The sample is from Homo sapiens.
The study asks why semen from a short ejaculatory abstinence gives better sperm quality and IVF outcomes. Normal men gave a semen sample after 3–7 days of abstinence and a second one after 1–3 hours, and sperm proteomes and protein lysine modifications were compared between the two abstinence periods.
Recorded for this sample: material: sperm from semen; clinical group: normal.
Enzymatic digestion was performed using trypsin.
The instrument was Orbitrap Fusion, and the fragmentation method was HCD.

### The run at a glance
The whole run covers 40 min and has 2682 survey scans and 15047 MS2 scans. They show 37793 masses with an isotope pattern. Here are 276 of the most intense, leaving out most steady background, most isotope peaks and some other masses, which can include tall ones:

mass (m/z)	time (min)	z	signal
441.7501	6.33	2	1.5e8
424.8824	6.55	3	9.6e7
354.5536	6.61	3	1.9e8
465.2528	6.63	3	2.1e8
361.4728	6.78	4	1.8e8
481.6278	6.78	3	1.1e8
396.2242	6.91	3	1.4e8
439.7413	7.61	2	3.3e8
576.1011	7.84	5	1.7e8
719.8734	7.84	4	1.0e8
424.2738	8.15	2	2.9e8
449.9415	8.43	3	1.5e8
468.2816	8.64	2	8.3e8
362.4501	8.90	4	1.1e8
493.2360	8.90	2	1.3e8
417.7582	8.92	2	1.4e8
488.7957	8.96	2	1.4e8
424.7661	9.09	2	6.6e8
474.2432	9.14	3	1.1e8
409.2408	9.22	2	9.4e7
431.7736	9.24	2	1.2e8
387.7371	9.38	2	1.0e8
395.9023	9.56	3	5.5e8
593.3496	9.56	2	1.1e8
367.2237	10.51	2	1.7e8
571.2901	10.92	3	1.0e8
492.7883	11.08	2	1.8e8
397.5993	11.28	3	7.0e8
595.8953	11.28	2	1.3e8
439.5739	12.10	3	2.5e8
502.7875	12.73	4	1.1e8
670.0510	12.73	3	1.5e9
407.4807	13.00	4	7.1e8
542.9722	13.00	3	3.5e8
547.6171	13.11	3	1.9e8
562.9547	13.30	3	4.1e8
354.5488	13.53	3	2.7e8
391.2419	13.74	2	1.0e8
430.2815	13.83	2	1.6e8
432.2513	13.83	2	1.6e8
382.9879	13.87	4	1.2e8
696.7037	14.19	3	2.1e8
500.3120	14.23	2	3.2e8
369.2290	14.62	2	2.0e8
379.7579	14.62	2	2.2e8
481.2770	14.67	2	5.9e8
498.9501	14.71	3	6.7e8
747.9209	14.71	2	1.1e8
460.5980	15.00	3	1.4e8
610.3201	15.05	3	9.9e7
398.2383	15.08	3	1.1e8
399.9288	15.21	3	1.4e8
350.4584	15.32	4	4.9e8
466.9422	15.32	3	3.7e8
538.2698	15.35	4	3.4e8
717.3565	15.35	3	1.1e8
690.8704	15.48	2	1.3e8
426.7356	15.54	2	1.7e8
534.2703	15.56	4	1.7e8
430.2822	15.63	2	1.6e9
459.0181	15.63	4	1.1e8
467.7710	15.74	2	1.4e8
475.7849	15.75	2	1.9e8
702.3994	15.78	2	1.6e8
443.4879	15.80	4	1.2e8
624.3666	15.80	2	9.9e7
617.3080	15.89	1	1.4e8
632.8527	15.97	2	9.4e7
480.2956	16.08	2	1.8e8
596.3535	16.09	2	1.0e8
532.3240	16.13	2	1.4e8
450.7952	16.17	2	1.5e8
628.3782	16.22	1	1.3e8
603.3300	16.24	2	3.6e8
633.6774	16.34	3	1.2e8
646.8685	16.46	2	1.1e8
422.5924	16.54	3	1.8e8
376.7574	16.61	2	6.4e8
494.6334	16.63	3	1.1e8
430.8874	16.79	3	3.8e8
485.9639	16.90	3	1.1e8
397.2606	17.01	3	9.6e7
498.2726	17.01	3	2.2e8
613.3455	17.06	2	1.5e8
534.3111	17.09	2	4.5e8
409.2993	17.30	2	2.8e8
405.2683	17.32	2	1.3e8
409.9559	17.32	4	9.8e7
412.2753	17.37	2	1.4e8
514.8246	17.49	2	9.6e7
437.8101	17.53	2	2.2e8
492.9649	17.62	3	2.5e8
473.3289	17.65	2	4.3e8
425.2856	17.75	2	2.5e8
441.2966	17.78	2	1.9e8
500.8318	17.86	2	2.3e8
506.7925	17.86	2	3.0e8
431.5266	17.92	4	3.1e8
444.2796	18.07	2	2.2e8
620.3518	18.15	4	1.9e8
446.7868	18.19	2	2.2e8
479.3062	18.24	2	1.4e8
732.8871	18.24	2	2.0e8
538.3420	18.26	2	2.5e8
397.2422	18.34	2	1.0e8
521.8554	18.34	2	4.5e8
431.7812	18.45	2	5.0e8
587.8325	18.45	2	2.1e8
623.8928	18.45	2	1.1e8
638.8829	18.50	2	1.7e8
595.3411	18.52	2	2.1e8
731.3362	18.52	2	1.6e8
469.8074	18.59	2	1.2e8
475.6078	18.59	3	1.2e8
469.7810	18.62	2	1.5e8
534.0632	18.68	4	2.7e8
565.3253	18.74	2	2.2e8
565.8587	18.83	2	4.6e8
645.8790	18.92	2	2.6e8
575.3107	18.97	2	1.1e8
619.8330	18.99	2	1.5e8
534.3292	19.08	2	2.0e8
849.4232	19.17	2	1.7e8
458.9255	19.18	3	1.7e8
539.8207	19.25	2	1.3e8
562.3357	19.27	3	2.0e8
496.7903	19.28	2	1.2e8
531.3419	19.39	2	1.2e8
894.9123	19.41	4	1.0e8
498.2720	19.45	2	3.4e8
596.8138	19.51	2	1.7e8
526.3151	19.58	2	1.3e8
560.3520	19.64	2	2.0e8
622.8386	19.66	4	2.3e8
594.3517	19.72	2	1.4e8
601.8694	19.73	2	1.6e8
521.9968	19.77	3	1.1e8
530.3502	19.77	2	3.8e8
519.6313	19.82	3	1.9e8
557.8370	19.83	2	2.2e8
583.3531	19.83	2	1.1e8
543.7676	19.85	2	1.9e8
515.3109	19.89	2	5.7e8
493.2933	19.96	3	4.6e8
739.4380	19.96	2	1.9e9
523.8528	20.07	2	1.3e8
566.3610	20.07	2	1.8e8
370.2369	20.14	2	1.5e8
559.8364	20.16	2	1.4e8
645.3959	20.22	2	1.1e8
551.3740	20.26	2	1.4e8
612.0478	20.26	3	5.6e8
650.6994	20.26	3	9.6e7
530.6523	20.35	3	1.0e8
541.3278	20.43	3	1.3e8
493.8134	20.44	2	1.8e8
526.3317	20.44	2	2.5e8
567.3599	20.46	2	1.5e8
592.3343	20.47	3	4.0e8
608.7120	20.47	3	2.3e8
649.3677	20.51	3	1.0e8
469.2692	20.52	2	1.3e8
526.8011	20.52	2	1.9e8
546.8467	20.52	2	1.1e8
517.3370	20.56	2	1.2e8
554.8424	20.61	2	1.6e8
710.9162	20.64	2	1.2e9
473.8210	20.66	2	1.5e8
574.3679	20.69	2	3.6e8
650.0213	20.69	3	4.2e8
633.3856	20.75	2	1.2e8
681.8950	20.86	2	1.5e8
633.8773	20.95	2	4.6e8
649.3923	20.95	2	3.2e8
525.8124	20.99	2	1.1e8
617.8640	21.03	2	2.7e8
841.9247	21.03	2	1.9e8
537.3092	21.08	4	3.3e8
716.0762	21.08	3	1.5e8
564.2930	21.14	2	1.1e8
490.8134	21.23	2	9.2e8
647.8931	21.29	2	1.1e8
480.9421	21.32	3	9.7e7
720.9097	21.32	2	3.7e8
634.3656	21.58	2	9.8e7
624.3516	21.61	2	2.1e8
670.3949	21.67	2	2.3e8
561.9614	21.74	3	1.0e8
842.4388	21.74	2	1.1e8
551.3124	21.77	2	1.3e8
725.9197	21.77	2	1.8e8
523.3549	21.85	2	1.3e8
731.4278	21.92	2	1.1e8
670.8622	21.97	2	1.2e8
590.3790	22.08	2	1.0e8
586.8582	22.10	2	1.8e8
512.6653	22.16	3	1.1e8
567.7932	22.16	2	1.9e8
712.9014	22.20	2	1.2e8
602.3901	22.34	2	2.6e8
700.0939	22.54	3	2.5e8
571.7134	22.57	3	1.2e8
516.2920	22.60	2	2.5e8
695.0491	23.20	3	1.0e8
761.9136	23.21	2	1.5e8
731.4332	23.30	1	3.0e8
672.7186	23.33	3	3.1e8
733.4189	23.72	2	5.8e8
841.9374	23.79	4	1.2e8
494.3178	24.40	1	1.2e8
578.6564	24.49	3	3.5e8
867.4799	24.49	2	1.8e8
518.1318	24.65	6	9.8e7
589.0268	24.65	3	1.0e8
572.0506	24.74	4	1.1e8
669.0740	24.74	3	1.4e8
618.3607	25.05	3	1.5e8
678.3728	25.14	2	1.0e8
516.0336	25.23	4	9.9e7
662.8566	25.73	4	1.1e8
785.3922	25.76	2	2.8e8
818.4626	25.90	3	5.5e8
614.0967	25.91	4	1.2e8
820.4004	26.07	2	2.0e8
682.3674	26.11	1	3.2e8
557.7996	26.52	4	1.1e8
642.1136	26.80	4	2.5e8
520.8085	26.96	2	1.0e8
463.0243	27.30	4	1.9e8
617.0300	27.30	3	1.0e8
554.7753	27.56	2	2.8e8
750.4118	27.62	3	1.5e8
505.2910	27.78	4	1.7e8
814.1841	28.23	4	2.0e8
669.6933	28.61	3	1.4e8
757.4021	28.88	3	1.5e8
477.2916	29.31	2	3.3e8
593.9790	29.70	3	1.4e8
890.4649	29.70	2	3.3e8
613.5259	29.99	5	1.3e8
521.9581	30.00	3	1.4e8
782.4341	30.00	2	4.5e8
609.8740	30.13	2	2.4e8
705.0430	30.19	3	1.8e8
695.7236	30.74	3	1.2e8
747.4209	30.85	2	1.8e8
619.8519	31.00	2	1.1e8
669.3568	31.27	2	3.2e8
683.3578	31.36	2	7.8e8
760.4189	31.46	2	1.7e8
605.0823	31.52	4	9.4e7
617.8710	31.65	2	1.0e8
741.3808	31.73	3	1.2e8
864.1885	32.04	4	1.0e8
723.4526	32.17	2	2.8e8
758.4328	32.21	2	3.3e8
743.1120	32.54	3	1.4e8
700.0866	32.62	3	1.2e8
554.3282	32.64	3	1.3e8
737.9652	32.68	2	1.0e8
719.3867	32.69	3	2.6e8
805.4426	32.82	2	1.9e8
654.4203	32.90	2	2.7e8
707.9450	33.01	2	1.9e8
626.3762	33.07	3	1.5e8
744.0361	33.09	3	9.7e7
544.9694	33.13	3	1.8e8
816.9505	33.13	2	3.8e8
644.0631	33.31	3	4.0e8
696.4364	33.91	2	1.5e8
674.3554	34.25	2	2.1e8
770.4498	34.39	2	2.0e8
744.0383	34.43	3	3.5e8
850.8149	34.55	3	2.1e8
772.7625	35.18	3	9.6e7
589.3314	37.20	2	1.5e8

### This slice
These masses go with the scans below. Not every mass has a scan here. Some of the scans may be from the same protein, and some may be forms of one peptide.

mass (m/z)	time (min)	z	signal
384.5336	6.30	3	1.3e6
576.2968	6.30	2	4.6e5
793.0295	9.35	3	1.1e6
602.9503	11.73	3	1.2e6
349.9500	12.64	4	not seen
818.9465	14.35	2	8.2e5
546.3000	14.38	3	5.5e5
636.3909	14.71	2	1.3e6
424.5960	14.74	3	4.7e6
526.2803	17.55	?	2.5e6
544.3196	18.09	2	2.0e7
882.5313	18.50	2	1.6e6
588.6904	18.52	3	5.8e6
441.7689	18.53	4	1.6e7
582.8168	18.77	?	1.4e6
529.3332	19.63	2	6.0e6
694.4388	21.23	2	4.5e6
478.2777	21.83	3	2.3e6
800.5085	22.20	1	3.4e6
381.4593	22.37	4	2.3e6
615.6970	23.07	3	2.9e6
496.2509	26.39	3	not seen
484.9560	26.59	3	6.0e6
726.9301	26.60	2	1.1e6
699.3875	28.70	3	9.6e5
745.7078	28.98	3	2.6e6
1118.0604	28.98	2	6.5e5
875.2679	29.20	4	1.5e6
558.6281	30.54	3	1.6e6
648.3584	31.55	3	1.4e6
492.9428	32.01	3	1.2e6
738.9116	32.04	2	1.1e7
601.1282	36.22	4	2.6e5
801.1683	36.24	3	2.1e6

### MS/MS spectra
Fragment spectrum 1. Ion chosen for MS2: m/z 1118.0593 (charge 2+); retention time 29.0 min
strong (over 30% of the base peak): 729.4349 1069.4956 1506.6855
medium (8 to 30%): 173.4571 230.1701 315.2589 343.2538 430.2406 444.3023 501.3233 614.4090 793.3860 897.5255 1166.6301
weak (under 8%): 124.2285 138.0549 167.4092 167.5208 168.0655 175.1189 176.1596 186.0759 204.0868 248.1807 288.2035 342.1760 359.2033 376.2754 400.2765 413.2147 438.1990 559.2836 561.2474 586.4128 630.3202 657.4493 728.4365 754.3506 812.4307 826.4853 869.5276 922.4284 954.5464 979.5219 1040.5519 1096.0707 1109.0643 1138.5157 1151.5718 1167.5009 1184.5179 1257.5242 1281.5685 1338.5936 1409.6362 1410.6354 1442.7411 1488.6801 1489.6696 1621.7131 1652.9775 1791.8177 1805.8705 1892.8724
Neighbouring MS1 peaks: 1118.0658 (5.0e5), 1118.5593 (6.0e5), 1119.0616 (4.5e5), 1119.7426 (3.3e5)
Peaks accounted for:
- 175.1189: y1
- 230.1701: cleaved tag
- 315.2589: a1
- 342.1760: y3-NH3
- 343.2538: b1
- 359.2033: y3
- 413.2147: y4-NH3
- 430.2406: y4
- 438.1990: internal PAGPN(deam)
- 444.3023: b2
- 501.3233: b3
- 559.2836: y5
- 586.4128: a4
- 614.4090: b4
- 630.3202: y6
- 729.4349: b5
- 793.3860: y7
- 826.4853: b6
- 869.5276: a7
- 897.5255: b7
- 922.4284: y8
- 954.5464: b8
- 1069.4956: y9
- 1109.0643: p-H2O++
- 1166.6301: b10
- 1167.5009: y10-NH3
- 1184.5179: y10
- 1281.5685: y11
- 1338.5936: y12
- 1409.6362: y13
- 1410.6354: y13 isotope
- 1442.7411: b12
- 1488.6801: y14-H2O
- 1489.6696: y14-NH3
- 1506.6855: y14
- 1621.7131: y15
- 1791.8177: y17
- 1805.8705: b15
- 1892.8724: y18
Putative IDs:
- (tmt)-ITGLDPAGPN(deam)FEYAEAPSR: 99%
From: Lipoprotein lipase (LPL, P06858)

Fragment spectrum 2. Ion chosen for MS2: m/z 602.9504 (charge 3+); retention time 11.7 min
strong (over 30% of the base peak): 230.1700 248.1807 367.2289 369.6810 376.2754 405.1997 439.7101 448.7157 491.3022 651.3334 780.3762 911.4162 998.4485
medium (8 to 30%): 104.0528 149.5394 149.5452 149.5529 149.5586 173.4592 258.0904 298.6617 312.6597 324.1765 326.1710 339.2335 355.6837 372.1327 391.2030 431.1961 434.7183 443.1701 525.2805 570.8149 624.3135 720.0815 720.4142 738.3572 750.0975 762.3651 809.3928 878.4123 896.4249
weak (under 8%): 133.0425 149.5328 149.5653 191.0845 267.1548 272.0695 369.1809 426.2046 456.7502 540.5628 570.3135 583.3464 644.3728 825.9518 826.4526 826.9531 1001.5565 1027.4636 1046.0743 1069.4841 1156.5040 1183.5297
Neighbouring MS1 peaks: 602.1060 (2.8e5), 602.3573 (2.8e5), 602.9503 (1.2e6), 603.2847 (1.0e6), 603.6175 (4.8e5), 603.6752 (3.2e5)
Peaks accounted for:
- 104.0528: imm M
- 133.0425: imm C(cam)
- 230.1700: cleaved tag
- 258.0904: internal PC(cam)
- 312.6597: b3++
- 326.1710: y3++
- 339.2335: a1
- 367.2289: b1
- 369.6810: b4++
- 372.1327: internal PC(cam)N
- 376.2754: y1
- 405.1997: b5++
- 439.7101: b6-H2O++
- 443.1701: internal PC(cam)NA
- 448.7157: b6++
- 491.3022: y2
- 624.3135: b3
- 651.3334: y3
- 738.3572: b4
- 762.3651: y4-H2O
- 780.3762: y4
- 809.3928: b5
- 878.4123: b6-H2O
- 896.4249: b6
- 911.4162: y5
- 998.4485: y6
- 1027.4636: b7
- 1069.4841: y7
- 1156.5040: b8
- 1183.5297: y8
Putative IDs:
- (tmt)-HPC(cam)NASMEC(cam)DK(tmt): 99%
From: Zinc finger protein 330 (ZNF330, Q9Y3S2)

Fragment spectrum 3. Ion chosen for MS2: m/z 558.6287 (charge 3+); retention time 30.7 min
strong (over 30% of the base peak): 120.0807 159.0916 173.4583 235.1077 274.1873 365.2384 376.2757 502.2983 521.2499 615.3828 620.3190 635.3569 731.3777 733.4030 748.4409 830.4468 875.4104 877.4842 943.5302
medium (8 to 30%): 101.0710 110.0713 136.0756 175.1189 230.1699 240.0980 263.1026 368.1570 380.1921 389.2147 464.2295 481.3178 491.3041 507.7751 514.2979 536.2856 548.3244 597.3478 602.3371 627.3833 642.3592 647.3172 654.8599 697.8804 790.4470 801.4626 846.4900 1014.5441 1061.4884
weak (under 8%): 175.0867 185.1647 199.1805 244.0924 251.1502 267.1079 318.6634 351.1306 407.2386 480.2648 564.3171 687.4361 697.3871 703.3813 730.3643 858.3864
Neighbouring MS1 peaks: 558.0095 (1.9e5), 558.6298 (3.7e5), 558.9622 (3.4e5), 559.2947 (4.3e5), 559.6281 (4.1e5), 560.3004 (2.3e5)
Peaks accounted for:
- 101.0710: imm Q
- 110.0713: imm H
- 120.0807: imm F
- 230.1699: cleaved tag
- 235.1077: a2
- 263.1026: b2
- 376.2757: y1
- 380.1921: internal LHE
- 407.2386: internal GVLH
- 491.3041: y2
- 507.7751: y7++
- 548.3244: y3
- 564.3171: y8++
- 635.3569: y4
- 642.3592: y10++
- 697.3871: y11-H2O++
- 697.8804: y11-NH3++
- 748.4409: y5
- 877.4842: y6
- 1014.5441: y7
Putative IDs:
- DFQGVLHELSGDK(tmt): 99%
From: Cilia- and flagella-associated protein 58 (CFAP58, Q5T655)

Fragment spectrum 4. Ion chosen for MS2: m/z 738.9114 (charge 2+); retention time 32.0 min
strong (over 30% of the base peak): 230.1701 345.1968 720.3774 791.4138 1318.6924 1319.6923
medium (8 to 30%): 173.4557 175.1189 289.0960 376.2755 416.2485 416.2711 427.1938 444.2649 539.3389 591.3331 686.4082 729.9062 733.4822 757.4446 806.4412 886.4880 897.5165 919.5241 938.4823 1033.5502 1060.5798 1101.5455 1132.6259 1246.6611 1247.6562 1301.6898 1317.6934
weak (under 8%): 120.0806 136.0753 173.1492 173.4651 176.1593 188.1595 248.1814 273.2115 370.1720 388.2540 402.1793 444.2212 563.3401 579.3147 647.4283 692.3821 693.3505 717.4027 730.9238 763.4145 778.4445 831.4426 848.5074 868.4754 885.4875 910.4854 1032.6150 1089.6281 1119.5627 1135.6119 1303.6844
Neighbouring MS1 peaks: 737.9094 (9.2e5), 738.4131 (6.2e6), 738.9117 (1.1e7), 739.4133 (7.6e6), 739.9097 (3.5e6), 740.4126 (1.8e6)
Peaks accounted for:
- 120.0806: imm F
- 136.0753: imm Y
- 230.1701: cleaved tag
- 345.1968: b1
- 376.2755: y1
- 416.2711: a2
- 444.2649: b2
- 539.3389: y2
- 563.3401: a3
- 591.3331: b3
- 686.4082: y3
- 692.3821: a4
- 720.3774: b4
- 729.9062: p-H2O++
- 757.4446: y4
- 763.4145: a5
- 791.4138: b5
- 868.4754: y5-H2O
- 886.4880: y5
- 910.4854: a6
- 938.4823: b6
- 1033.5502: y6
- 1101.5455: b7
- 1132.6259: y7
Putative IDs:
- (tmt)-DVFEAFYK(tmt): 99%
From: Cullin-4A (CUL4A, Q13619) (or a close relative)

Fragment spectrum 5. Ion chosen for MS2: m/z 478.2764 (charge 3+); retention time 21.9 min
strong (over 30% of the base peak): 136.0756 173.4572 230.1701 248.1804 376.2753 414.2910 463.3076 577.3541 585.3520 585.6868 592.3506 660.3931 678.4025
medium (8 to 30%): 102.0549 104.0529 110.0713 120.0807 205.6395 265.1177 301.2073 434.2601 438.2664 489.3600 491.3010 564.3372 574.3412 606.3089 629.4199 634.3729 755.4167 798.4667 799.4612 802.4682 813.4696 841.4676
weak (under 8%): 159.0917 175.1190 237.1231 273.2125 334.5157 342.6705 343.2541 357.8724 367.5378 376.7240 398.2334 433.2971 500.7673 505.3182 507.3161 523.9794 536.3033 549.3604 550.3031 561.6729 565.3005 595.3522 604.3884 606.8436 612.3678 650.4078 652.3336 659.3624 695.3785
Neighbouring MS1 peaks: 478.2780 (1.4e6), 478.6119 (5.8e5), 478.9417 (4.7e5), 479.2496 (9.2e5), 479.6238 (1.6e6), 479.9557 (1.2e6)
Peaks accounted for:
- 102.0549: imm E
- 136.0756: imm Y
- 230.1701: cleaved tag
- 237.1231: internal YT-CO
- 265.1177: internal YT
- 273.2125: a1
- 301.2073: b1
- 376.2753: y1
- 414.2910: b2
- 463.3076: y2
- 549.3604: a3
- 574.3412: y3-H2O
- 577.3541: b3
- 592.3506: y3
- 650.4078: a4
- 660.3931: b4-H2O
- 678.4025: b4
- 755.4167: y4
- 813.4696: a5
- 841.4676: b5
Putative IDs:
- (tmt)-ALYTYESK(tmt): 99%
From: Nuclear pore complex protein Nup205 (NUP205, Q92621)

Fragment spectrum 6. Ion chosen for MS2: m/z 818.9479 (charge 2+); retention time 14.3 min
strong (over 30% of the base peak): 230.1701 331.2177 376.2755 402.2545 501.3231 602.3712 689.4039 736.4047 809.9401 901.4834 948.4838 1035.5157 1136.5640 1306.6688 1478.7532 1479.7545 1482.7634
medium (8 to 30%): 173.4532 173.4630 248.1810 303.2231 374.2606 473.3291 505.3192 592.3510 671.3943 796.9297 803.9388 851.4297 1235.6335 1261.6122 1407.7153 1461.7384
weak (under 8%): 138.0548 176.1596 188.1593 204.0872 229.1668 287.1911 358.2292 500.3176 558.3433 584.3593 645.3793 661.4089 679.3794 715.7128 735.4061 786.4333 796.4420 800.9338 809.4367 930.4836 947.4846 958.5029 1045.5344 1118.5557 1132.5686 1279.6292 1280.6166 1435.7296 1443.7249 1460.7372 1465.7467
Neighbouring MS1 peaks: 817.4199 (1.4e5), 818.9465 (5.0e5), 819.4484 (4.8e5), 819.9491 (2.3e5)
Peaks accounted for:
- 230.1701: cleaved tag
- 303.2231: a1
- 331.2177: b1
- 374.2606: a2
- 376.2755: y1
- 402.2545: b2
- 473.3291: a3
- 501.3231: b3
- 505.3192: y2
- 584.3593: b4-H2O
- 592.3510: y3
- 602.3712: b4
- 661.4089: a5
- 671.3943: b5-H2O
- 679.3794: y4
- 689.4039: b5
- 736.4047: y5
- 809.9401: p-H2O++
- 851.4297: y6
- 901.4834: b7
- 948.4838: y7
- 958.5029: b8
- 1035.5157: y8
- 1045.5344: b9
- 1118.5557: y9-H2O
- 1132.5686: b10
- 1136.5640: y9
- 1235.6335: y10
- 1261.6122: b11
- 1306.6688: y11
Putative IDs:
- (tmt)-TAVTSPDGSSEK(tmt): 99%
From: DmX-like protein 1 (DMXL1, Q9Y485)

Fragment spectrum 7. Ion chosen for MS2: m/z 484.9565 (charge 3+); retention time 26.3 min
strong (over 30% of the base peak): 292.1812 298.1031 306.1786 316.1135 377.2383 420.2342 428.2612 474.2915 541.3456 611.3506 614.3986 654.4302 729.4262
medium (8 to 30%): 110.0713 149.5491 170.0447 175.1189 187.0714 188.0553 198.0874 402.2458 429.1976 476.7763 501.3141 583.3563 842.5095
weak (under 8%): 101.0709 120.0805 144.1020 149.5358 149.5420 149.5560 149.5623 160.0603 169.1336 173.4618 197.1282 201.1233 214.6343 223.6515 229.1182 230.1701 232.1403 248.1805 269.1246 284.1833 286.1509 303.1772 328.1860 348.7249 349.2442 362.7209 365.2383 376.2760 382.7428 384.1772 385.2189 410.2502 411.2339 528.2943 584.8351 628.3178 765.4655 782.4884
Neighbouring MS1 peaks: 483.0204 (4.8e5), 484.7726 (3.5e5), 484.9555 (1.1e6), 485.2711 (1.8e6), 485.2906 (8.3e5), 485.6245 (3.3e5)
Peaks accounted for:
- 101.0709: imm Q
- 110.0713: imm H
- 120.0805: imm F
- 175.1189: y1
- 201.1233: internal ID-CO
- 229.1182: internal ID
- 230.1701: cleaved tag
- 286.1509: y2-NH3
- 303.1772: y2
- 306.1786: b3++
- 328.1860: internal DLV
- 349.2442: a1
- 362.7209: b4++
- 377.2383: b1
- 385.2189: y3-NH3
- 402.2458: y3
- 420.2342: b5++
- 474.2915: b2
- 476.7763: b6++
- 501.3141: y4
- 583.3563: a3
- 611.3506: b3
- 614.3986: y5
- 729.4262: y6
- 842.5095: y7
Putative IDs:
- (tmt)-FPHIDLVVQR: 99%
From: Protein Niban 1 (NIBAN1, Q9BZQ8)

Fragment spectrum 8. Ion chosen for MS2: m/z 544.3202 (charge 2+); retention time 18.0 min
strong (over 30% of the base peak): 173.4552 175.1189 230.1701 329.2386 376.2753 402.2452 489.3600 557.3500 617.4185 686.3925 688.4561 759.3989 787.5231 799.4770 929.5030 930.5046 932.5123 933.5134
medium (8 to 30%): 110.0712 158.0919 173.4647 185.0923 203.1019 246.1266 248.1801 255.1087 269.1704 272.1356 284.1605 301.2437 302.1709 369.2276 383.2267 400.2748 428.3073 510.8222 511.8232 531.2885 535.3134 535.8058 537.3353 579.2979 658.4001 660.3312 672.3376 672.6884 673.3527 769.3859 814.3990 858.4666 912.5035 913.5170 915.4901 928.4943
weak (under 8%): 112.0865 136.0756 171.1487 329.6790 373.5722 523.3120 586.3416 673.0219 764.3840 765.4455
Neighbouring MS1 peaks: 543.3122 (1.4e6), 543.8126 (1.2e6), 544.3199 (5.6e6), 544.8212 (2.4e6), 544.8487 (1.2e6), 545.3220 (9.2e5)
Peaks accounted for:
- 112.0865: imm R-NH3
- 158.0919: y1-NH3
- 175.1189: y1
- 230.1701: cleaved tag
- 272.1356: y2-NH3
- 301.2437: a1
- 329.2386: b1
- 402.2452: y3
- 428.3073: b2
- 531.2885: y4
- 535.3134: p-H2O++
- 535.8058: p-NH3++
- 557.3500: b3
- 658.4001: a4
- 660.3312: y5
- 686.3925: b4
- 759.3989: y6
- 799.4770: b5
- 913.5170: b6
Putative IDs:
- (tmt)-VVEELNR: 99%
From: Dipeptidase 3 (DPEP3, Q9H4B8)

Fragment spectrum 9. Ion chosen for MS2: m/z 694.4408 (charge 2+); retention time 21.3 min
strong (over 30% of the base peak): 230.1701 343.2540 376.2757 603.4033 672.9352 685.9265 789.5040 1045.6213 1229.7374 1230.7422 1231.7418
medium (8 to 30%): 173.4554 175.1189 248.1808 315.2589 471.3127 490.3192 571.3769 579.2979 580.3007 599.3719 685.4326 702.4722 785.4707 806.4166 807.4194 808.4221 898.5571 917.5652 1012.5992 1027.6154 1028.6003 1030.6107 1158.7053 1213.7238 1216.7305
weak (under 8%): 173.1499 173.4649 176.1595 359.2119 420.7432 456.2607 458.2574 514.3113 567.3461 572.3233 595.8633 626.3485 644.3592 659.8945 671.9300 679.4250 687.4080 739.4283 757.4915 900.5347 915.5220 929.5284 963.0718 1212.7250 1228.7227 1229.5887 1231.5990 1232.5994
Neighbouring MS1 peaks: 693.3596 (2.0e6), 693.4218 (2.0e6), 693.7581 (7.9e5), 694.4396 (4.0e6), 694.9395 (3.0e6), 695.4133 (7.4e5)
Peaks accounted for:
- 230.1701: cleaved tag
- 315.2589: a1
- 343.2540: b1
- 376.2757: y1
- 471.3127: b2
- 490.3192: y2
- 514.3113: y7-H2O++
- 571.3769: a3
- 599.3719: b3
- 603.4033: y3
- 685.4326: p-H2O++
- 685.9265: p-NH3++
- 702.4722: y4
- 785.4707: b5
- 789.5040: y5
- 898.5571: b6
- 900.5347: y6-NH3
- 917.5652: y6
- 1012.5992: b7
- 1027.6154: y7-H2O
- 1028.6003: y7-NH3
- 1045.6213: y7
Putative IDs:
- (tmt)-IQQSVLNK(tmt): 99%
From: Cilia- and flagella-associated protein 58 (CFAP58, Q5T655)

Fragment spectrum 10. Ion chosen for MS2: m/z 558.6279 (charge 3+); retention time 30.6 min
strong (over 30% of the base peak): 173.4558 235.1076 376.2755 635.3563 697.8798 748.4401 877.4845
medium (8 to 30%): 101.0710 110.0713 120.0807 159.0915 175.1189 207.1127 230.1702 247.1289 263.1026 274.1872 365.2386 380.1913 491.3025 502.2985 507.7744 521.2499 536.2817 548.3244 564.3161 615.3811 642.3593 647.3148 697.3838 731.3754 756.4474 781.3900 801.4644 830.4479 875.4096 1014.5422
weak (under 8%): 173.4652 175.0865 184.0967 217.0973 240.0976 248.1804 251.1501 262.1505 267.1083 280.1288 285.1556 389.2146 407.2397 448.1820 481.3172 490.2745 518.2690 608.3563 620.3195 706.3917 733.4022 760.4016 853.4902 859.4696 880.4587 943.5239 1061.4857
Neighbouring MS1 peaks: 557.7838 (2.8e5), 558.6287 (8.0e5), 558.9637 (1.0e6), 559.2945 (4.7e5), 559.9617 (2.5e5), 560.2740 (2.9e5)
The same precursor as scan 3 and at about the same time. The peaks in common include that scan's y3, y4, y5, y6, y7, y7++, y8++ and y10++.
Peaks accounted for:
- 101.0710: imm Q
- 110.0713: imm H
- 120.0807: imm F
- 230.1702: cleaved tag
- 235.1076: a2
- 251.1501: internal LH
- 263.1026: b2
- 267.1083: internal HE
- 285.1556: internal QGV
- 376.2755: y1
- 380.1913: internal LHE
- 407.2397: internal GVLH
- 448.1820: b4
- 491.3025: y2
- 507.7744: y7++
- 548.3244: y3
- 564.3161: y8++
- 635.3563: y4
- 642.3593: y10++
- 697.3838: y11-H2O++
- 697.8798: y11-NH3++
- 706.3917: y11++
- 748.4401: y5
- 859.4696: y6-H2O
- 877.4845: y6
- 1014.5422: y7
Putative IDs:
- DFQGVLHELSGDK(tmt): 99%
From: Cilia- and flagella-associated protein 58 (CFAP58, Q5T655)

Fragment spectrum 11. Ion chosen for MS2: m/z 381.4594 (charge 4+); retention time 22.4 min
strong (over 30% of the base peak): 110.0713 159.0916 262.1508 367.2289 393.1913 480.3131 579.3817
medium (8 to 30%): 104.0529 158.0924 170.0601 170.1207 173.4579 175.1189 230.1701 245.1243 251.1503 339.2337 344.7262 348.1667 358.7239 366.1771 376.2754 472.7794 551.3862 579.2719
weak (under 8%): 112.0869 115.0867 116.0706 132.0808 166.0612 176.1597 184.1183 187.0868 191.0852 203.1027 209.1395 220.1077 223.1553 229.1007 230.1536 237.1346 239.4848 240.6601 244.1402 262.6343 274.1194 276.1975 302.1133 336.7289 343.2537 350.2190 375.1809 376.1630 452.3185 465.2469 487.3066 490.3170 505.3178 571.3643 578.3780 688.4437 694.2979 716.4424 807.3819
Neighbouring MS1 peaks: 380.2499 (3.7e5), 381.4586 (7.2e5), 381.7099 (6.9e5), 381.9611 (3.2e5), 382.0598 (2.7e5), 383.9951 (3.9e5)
Peaks accounted for:
- 104.0529: imm M
- 110.0713: imm H
- 112.0869: imm R-NH3
- 158.0924: y1-NH3
- 159.0916: imm W
- 175.1189: y1
- 184.1183: b1++
- 209.1395: internal VH-CO
- 223.1553: internal HL-CO
- 230.1701: cleaved tag
- 237.1346: internal VH
- 239.4848: b4+++
- 240.6601: b2++
- 244.1402: y2-H2O
- 245.1243: y2-NH3
- 251.1503: internal HL
- 262.1508: y2
- 274.1194: internal DW-CO
- 302.1133: internal DW
- 339.2337: a1
- 350.2190: internal LVH
- 358.7239: b4++
- 366.1771: internal HLD
- 367.2289: b1
- 375.1809: y3-H2O
- 376.1630: y3-NH3
- 393.1913: y3
- 452.3185: a2
- 465.2469: internal VHLD
- 472.7794: b6++
- 480.3131: b2
- 551.3862: a3
- 579.2719: y4
- 579.3817: b3
- 688.4437: a4
- 694.2979: y5
- 716.4424: b4
- 807.3819: y6
Putative IDs:
- (tmt)-HLVHLDWMSR: 99%
From: DmX-like protein 1 (DMXL1, Q9Y485)

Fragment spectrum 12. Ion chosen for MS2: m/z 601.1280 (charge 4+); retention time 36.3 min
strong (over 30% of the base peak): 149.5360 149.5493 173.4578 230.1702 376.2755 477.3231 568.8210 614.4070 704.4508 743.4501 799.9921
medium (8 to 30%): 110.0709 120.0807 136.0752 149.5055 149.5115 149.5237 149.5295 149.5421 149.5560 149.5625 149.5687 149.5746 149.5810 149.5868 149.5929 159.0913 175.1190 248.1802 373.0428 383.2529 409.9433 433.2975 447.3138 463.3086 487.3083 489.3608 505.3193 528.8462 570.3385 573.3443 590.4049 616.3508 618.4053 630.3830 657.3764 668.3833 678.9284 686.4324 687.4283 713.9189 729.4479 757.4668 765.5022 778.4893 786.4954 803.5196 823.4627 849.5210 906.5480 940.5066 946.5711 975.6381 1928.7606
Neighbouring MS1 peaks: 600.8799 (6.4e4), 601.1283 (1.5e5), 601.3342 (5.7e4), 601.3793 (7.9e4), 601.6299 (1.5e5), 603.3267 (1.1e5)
Peaks accounted for:
- 230.1702: cleaved tag
- 376.2755: y1
- 477.3231: y2
- 487.3083: internal K(tmt)E
- 573.3443: b3
- 590.4049: y3
- 614.4070: b7++
- 616.3508: internal K(tmt)EE
- 678.9284: b8++
- 686.4324: b4
- 687.4283: y4-NH3
- 704.4508: y4
- 743.4501: b9++
- 757.4668: b5
- 786.4954: y5-NH3
- 799.9921: b10++
- 803.5196: y5
- 849.5210: b11++
- 906.5480: b12++
Putative IDs:
- (tmt)-ETILALK(tmt)EEIVNLTK(tmt): 99%
From: Cilia- and flagella-associated protein 58 (CFAP58, Q5T655)

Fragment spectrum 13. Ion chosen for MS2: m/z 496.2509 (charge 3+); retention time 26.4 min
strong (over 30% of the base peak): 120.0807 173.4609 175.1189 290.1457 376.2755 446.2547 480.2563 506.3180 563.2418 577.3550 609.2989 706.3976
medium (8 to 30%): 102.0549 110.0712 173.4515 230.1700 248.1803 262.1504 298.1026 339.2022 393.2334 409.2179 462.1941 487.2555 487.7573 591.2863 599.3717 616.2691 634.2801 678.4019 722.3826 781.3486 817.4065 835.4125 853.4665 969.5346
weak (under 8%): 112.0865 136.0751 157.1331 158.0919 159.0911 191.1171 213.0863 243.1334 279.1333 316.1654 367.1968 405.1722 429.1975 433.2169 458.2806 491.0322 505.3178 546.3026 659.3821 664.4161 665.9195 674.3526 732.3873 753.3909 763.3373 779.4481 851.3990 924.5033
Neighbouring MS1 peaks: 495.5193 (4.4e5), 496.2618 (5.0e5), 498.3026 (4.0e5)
Peaks accounted for:
- 102.0549: imm E
- 112.0865: imm R-NH3
- 120.0807: imm F
- 136.0751: imm Y
- 158.0919: y1-NH3
- 175.1189: y1
- 230.1700: cleaved tag
- 290.1457: y2
- 393.2334: b1
- 405.1722: y3
- 462.1941: y4
- 506.3180: b2
- 563.2418: y5
- 577.3550: b3
- 616.2691: y6-H2O
- 634.2801: y6
- 678.4019: a4
- 706.3976: b4
- 763.3373: y7-H2O
- 781.3486: y7
- 853.4665: b5
- 924.5033: b6
Putative IDs:
- (tmt)-YLAEFATGN(deam)DR: 99%
From: 14-3-3 protein epsilon (YWHAE, P62258)

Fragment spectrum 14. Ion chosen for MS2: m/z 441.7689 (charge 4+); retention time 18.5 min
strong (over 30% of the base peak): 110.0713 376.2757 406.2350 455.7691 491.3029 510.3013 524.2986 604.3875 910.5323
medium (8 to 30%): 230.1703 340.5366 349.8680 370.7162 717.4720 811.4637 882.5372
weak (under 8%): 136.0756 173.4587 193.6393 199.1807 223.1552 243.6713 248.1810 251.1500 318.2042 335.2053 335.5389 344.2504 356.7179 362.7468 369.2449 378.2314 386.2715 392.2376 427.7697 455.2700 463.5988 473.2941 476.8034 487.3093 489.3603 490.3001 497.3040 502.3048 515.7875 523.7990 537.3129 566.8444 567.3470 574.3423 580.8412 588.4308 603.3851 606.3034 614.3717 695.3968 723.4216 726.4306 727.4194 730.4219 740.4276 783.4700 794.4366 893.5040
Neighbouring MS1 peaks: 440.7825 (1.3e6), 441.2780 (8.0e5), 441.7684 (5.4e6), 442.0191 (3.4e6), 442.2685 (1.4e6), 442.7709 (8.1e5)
Peaks accounted for:
- 110.0713: imm H
- 193.6393: b1++
- 223.1552: internal HL-CO
- 230.1703: cleaved tag
- 251.1500: internal HL
- 349.8680: b7+++
- 370.7162: b4++
- 376.2757: y1
- 386.2715: b1
- 406.2350: b5++
- 427.7697: y5++
- 455.7691: b6++
- 463.5988: b10+++
- 473.2941: y2-H2O
- 491.3029: y2
- 497.3040: b2-NH3
- 515.7875: b7-NH3++
- 524.2986: b7++
- 580.8412: b8++
- 604.3875: y3
- 717.4720: y4
- 740.4276: b4
- 783.4700: a5
- 794.4366: b5-NH3
- 811.4637: b5
- 882.5372: a6
- 893.5040: b6-NH3
- 910.5323: b6
Putative IDs:
- (tmt)-RQPEAVHLLDK(tmt): 99%
From: Nuclear pore complex protein Nup205 (NUP205, Q92621)

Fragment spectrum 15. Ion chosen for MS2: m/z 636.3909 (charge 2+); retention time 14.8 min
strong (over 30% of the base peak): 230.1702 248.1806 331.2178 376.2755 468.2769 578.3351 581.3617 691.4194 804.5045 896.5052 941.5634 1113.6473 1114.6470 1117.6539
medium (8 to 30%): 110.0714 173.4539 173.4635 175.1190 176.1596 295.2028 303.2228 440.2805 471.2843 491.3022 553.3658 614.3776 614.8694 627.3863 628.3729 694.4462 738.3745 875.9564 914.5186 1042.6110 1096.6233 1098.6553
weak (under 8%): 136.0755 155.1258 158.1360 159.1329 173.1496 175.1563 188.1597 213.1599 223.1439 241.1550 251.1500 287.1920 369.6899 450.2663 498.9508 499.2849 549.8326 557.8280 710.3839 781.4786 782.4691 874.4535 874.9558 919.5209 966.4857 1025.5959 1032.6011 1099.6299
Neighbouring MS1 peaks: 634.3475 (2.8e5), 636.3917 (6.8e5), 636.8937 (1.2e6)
Peaks accounted for:
- 110.0714: imm H
- 230.1702: cleaved tag
- 251.1500: internal HI
- 303.2228: a1
- 331.2178: b1
- 376.2755: y1
- 440.2805: a2
- 450.2663: b2-H2O
- 468.2769: b2
- 471.2843: y6++
- 491.3022: y2
- 553.3658: a3
- 578.3351: y3
- 581.3617: b3
- 627.3863: p-H2O++
- 691.4194: y4
- 694.4462: b4
- 781.4786: b5
- 804.5045: y5
- 896.5052: b6
- 941.5634: y6
Putative IDs:
- (tmt)-THIISDK(tmt): 95%
From: Cullin-4A (CUL4A, Q13619) (or a close relative)

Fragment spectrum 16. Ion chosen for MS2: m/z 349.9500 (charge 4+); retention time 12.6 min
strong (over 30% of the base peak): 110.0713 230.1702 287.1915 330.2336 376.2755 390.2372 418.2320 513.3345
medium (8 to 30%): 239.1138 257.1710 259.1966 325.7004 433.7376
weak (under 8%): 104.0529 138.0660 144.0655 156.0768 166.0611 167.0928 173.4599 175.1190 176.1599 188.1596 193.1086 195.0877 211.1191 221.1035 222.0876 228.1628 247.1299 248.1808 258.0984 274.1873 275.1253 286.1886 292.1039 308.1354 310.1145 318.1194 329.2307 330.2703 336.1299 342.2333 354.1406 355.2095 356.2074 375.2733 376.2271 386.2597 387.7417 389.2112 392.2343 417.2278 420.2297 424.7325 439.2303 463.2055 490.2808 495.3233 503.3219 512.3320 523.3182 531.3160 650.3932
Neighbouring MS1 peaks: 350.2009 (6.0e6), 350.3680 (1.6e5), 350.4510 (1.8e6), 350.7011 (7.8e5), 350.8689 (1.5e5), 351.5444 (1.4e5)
Peaks accounted for:
- 104.0529: imm M
- 110.0713: imm H
- 211.1191: internal TH-CO
- 221.1035: internal TH-H2O
- 230.1702: cleaved tag
- 239.1138: internal TH
- 247.1299: internal HH-CO
- 257.1710: y2++
- 259.1966: a1
- 275.1253: internal HH
- 287.1915: b1
- 325.7004: y3++
- 336.1299: internal DTH-H2O
- 354.1406: internal DTH
- 376.2271: y4++
- 376.2755: y1
- 390.2372: a2
- 418.2320: b2
- 424.7325: y5-H2O++
- 433.7376: y5++
- 490.2808: y6++
- 495.3233: y2-H2O
- 503.3219: a3
- 513.3345: y2
- 531.3160: b3
- 650.3932: y3
Putative IDs:
- (tmt)-GMLDTHHK(tmt): 99%
From: Eukaryotic translation initiation factor 5 (EIF5, P55010)

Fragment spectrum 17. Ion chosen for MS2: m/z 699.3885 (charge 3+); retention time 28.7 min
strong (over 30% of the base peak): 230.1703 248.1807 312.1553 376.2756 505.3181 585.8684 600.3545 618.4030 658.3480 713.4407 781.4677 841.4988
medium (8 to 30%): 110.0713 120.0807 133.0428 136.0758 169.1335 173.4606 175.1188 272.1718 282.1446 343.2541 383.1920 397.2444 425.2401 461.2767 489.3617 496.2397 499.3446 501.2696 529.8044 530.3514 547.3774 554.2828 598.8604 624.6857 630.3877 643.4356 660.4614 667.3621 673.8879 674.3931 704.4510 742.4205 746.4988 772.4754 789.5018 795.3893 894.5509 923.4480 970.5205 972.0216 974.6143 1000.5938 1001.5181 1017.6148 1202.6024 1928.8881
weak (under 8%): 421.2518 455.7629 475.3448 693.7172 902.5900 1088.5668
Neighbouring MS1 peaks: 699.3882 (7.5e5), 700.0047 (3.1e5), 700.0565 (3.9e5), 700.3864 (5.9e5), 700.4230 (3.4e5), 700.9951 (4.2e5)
Peaks accounted for:
- 133.0428: imm C(cam)
- 136.0758: imm Y
- 230.1703: cleaved tag
- 343.2541: b1
- 376.2756: y1
- 505.3181: y2
- 600.3545: b3
- 618.4030: y3
- 693.7172: p-NH3+++
- 713.4407: b4
- 781.4677: y4
- 841.4988: b5
- 894.5509: y5
- 1088.5668: b7
- 1202.6024: b8
Putative IDs:
- (tmt)-IQELQC(cam)SNLYLEK(tmt): 99%
From: Cancer-associated gene 1 protein (CAGE1, Q8TC20)

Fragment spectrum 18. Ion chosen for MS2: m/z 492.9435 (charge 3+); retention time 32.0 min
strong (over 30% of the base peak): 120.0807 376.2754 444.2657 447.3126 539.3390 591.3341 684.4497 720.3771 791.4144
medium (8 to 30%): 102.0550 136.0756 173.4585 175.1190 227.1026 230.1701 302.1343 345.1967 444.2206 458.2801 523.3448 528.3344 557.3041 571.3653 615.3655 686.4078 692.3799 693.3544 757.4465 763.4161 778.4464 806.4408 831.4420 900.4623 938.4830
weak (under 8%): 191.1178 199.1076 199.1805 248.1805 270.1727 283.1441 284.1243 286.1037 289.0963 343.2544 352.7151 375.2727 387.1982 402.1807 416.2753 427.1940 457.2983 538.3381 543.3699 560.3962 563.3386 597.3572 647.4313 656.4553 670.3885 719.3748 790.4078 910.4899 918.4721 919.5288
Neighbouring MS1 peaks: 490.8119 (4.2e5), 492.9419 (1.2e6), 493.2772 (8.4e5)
The same neutral mass as scan 4, in a different charge state and at about the same time. Shared peaks include that scan's b3, b4, b5, b6, y1, y2, y3 and y4.
Peaks accounted for:
- 102.0550: imm E
- 120.0807: imm F
- 136.0756: imm Y
- 230.1701: cleaved tag
- 270.1727: y2++
- 345.1967: b1
- 376.2754: y1
- 416.2753: a2
- 444.2657: b2
- 539.3390: y2
- 563.3386: a3
- 591.3341: b3
- 686.4078: y3
- 692.3799: a4
- 720.3771: b4
- 757.4465: y4
- 763.4161: a5
- 791.4144: b5
- 910.4899: a6
- 938.4830: b6
Putative IDs:
- (tmt)-DVFEAFYK(tmt): 99%
From: Cullin-4A (CUL4A, Q13619) (or a close relative)

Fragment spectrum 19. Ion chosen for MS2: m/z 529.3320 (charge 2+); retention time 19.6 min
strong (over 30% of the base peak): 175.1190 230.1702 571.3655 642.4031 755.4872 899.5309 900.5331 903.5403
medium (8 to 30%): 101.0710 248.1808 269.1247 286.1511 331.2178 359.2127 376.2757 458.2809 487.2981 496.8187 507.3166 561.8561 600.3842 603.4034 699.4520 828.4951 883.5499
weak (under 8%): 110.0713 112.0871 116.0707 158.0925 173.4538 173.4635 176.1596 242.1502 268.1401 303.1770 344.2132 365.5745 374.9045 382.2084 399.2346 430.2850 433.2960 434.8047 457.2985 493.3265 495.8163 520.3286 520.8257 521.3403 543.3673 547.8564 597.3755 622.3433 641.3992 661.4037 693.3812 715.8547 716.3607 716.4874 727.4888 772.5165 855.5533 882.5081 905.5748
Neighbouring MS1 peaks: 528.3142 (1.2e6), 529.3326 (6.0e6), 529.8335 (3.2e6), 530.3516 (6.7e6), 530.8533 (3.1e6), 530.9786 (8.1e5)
Peaks accounted for:
- 101.0710: imm Q
- 112.0871: imm R-NH3
- 158.0925: y1-NH3
- 175.1190: y1
- 230.1702: cleaved tag
- 242.1502: internal LQ
- 286.1511: y2-NH3
- 303.1770: y2
- 331.2178: a1
- 359.2127: b1
- 399.2346: y3-NH3
- 430.2850: a2
- 458.2809: b2
- 487.2981: y4
- 520.3286: p-H2O++
- 520.8257: p-H2O++ isotope
- 543.3673: a3
- 571.3655: b3
- 600.3842: y5
- 642.4031: b4
- 699.4520: y6
- 727.4888: a5
- 755.4872: b5
- 855.5533: a6
- 883.5499: b6
Putative IDs:
- (tmt)-EVIALQR: 99%
From: DmX-like protein 1 (DMXL1, Q9Y485)

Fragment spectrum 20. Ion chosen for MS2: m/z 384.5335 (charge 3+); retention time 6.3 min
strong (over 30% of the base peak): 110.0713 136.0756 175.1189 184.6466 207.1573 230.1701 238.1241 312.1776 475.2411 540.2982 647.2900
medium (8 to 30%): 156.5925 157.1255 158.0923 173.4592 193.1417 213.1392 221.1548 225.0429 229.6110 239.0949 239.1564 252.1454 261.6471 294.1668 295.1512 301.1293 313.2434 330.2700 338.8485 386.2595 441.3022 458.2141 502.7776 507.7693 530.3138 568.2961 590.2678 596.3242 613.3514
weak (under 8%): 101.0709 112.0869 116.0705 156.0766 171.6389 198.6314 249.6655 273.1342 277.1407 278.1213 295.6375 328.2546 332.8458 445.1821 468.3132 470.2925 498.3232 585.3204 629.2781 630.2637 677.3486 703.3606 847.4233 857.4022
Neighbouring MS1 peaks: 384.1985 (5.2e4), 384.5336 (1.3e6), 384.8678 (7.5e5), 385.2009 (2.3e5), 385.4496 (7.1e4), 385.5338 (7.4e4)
Peaks accounted for:
- 110.0713: imm H
- 112.0869: imm R-NH3
- 136.0756: imm Y
- 156.5925: y2++
- 158.0923: y1-NH3
- 175.1189: y1
- 229.6110: y3-NH3++
- 230.1701: cleaved tag
- 238.1241: y3++
- 273.1342: internal YH-CO
- 294.1668: y2-H2O
- 295.1512: y2-NH3
- 295.6375: y4++
- 301.1293: internal YH
- 312.1776: y2
- 441.3022: b2-CH4SO
- 458.2141: y3-NH3
- 475.2411: y3
- 498.3232: b3-CH4SO
- 502.7776: y6++
- 530.3138: internal K(tmt)GD
- 590.2678: y4
- 613.3514: b4-CH4SO
- 629.2781: y5-H2O
- 630.2637: y5-NH3
- 647.2900: y5
- 677.3486: b4
Putative IDs:
- M(ox)K(tmt)GDYHR: 99%
From: 14-3-3 protein epsilon (YWHAE, P62258)

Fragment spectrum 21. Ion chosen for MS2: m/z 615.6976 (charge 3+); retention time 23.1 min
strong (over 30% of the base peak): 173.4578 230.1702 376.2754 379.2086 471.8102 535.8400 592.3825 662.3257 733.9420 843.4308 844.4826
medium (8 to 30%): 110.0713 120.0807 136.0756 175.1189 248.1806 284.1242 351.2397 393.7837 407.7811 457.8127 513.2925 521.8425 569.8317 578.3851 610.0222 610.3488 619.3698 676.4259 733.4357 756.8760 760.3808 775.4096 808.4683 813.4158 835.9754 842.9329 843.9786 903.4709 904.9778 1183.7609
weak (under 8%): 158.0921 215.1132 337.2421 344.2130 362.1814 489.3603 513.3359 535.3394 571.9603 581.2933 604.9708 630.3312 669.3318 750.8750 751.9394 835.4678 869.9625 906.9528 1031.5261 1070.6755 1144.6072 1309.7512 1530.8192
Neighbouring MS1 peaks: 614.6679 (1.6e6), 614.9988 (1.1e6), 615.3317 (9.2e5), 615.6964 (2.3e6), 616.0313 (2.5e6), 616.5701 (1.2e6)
Peaks accounted for:
- 120.0807: imm F
- 158.0921: y1-NH3
- 175.1189: y1
- 215.1132: y2-NH3
- 230.1702: cleaved tag
- 284.1242: internal PAD
- 344.2130: b1
- 351.2397: b2++
- 362.1814: y3-NH3
- 379.2086: y3
- 407.7811: b3++
- 471.8102: b4++
- 535.8400: b5++
- 592.3825: b6++
- 610.0222: p-NH3+++
- 662.3257: y6
- 676.4259: b8++
- 733.9420: b9++
- 775.4096: y7
- 903.4709: y8
- 1031.5261: y9
- 1070.6755: b5
- 1144.6072: y10
- 1183.7609: b6
Putative IDs:
- (tmt)-NK(tmt)LQQLPADFGR: 99%
From: Leucine-rich repeat-containing protein 59 (LRRC59, Q96AG4)

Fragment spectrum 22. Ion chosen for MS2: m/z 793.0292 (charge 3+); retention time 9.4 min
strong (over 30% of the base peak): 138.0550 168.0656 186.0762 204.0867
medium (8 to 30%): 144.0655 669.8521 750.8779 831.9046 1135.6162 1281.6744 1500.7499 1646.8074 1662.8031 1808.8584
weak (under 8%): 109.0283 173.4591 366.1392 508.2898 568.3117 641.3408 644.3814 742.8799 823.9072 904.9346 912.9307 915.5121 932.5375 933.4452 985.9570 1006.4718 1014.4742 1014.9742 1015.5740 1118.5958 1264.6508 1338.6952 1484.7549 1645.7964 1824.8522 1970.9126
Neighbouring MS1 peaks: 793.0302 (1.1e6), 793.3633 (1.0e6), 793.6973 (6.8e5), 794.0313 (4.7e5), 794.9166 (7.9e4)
Peaks accounted for: none made
Putative IDs: unassigned

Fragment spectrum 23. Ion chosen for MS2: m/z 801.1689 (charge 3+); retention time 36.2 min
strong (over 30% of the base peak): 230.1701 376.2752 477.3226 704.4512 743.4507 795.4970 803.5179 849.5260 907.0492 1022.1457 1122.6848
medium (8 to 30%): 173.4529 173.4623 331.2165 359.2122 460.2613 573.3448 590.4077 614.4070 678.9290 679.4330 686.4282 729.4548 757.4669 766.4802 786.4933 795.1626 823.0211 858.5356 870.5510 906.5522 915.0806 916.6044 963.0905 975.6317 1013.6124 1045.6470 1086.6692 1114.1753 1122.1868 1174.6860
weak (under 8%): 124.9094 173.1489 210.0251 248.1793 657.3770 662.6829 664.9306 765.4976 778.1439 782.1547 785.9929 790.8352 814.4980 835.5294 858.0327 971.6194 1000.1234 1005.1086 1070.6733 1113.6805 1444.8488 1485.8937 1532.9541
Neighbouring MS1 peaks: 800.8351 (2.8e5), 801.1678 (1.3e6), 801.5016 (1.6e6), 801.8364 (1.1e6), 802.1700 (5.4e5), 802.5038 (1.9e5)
Same neutral mass as scan 12, at another charge and at about the same time. Recurring here: scan 12's b9++, b11++, b12++, y1, y2, y3, y4 and y5.
Peaks accounted for:
- 230.1701: cleaved tag
- 331.2165: a1
- 359.2122: b1
- 376.2752: y1
- 460.2613: b2
- 477.3226: y2
- 573.3448: b3
- 590.4077: y3
- 614.4070: b7++
- 678.9290: b8++
- 679.4330: b8++ isotope
- 686.4282: b4
- 704.4512: y4
- 743.4507: b9++
- 757.4669: b5
- 766.4802: y9++
- 786.4933: y5-NH3
- 795.1626: p-H2O+++
- 795.4970: p-NH3+++
- 803.5179: y5
- 814.4980: y10-NH3++
- 823.0211: y10++
- 849.5260: b11++
- 858.5356: y11++
- 870.5510: b6
- 906.5522: b12++
- 907.0492: b12++ isotope
- 915.0806: y12++
- 916.6044: y6
- 963.0905: b13++
- 971.6194: y13++
- 1005.1086: b14-NH3++
- 1013.6124: b14++
- 1022.1457: y14++
- 1045.6470: y7
- 1174.6860: y8
- 1485.8937: b9
Putative IDs:
- (tmt)-ETILALK(tmt)EEIVNLTK(tmt): 99%
From: Cilia- and flagella-associated protein 58 (CFAP58, Q5T655)

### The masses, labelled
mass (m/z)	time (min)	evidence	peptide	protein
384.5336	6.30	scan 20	M(ox)K(tmt)GDYHR	YWHAE
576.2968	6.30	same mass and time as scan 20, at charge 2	M(ox)K(tmt)GDYHR	YWHAE
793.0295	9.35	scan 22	unknown	-
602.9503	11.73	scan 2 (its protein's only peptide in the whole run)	(tmt)-HPC(cam)NASMEC(cam)DK(tmt)	ZNF330 (rests on one peptide)
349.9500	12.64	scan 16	(tmt)-GMLDTHHK(tmt)	EIF5
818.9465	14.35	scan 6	(tmt)-TAVTSPDGSSEK(tmt)	DMXL1
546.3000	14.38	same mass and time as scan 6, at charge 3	(tmt)-TAVTSPDGSSEK(tmt)	DMXL1
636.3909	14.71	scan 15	(tmt)-THIISDK(tmt)	CUL4A (or a close relative)
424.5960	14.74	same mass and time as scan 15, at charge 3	(tmt)-THIISDK(tmt)	CUL4A (or a close relative)
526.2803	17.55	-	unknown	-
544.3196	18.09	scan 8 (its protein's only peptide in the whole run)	(tmt)-VVEELNR	DPEP3 (rests on one peptide)
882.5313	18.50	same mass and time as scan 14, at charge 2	(tmt)-RQPEAVHLLDK(tmt)	NUP205
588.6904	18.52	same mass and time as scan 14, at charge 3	(tmt)-RQPEAVHLLDK(tmt)	NUP205
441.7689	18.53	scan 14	(tmt)-RQPEAVHLLDK(tmt)	NUP205
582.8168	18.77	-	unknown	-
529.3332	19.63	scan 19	(tmt)-EVIALQR	DMXL1
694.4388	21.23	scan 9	(tmt)-IQQSVLNK(tmt)	CFAP58
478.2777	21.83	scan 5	(tmt)-ALYTYESK(tmt)	NUP205
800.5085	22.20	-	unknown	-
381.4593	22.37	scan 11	(tmt)-HLVHLDWMSR	DMXL1
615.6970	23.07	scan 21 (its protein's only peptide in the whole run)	(tmt)-NK(tmt)LQQLPADFGR	LRRC59 (rests on one peptide)
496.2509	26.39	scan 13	(tmt)-YLAEFATGN(deam)DR	YWHAE
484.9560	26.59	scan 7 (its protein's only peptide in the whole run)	(tmt)-FPHIDLVVQR	NIBAN1 (rests on one peptide)
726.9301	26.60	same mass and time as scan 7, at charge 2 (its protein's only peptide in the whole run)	(tmt)-FPHIDLVVQR	NIBAN1 (rests on one peptide)
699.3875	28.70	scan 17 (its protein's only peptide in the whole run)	(tmt)-IQELQC(cam)SNLYLEK(tmt)	CAGE1 (rests on one peptide)
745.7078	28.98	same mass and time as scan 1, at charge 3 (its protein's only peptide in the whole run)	(tmt)-ITGLDPAGPN(deam)FEYAEAPSR	LPL (rests on one peptide)
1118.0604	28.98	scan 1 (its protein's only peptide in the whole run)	(tmt)-ITGLDPAGPN(deam)FEYAEAPSR	LPL (rests on one peptide)
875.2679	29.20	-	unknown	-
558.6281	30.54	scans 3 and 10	DFQGVLHELSGDK(tmt)	CFAP58
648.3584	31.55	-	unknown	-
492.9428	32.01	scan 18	(tmt)-DVFEAFYK(tmt)	CUL4A (or a close relative)
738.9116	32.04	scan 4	(tmt)-DVFEAFYK(tmt)	CUL4A (or a close relative)
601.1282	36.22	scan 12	(tmt)-ETILALK(tmt)EEIVNLTK(tmt)	CFAP58
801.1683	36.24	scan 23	(tmt)-ETILALK(tmt)EEIVNLTK(tmt)	CFAP58

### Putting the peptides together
- Scans 3, 9, 10, 12 and 23: 3 peptides of Cilia- and flagella-associated protein 58 (CFAP58, Q5T655). These scans cover residues 22-34, 118-132 and 633-640 of its 872 residues.
- Scans 4, 15 and 18: 2 peptides of Cullin-4A (CUL4A, Q13619). These scans cover residues 180-186 and 447-454 of its 759 residues. Each could also come from a close relative.
- Scans 5 and 14: 2 peptides of Nuclear pore complex protein Nup205 (NUP205, Q92621). These scans cover residues 31-41 and 1549-1556 of its 2012 residues.
- Scans 6, 11 and 19: 3 peptides of DmX-like protein 1 (DMXL1, Q9Y485). These scans cover residues 204-215, 1138-1147 and 2066-2072 of its 3027 residues.
- Scans 13 and 20: 2 peptides of 14-3-3 protein epsilon (YWHAE, P62258). These scans cover residues 124-141 of its 255 residues.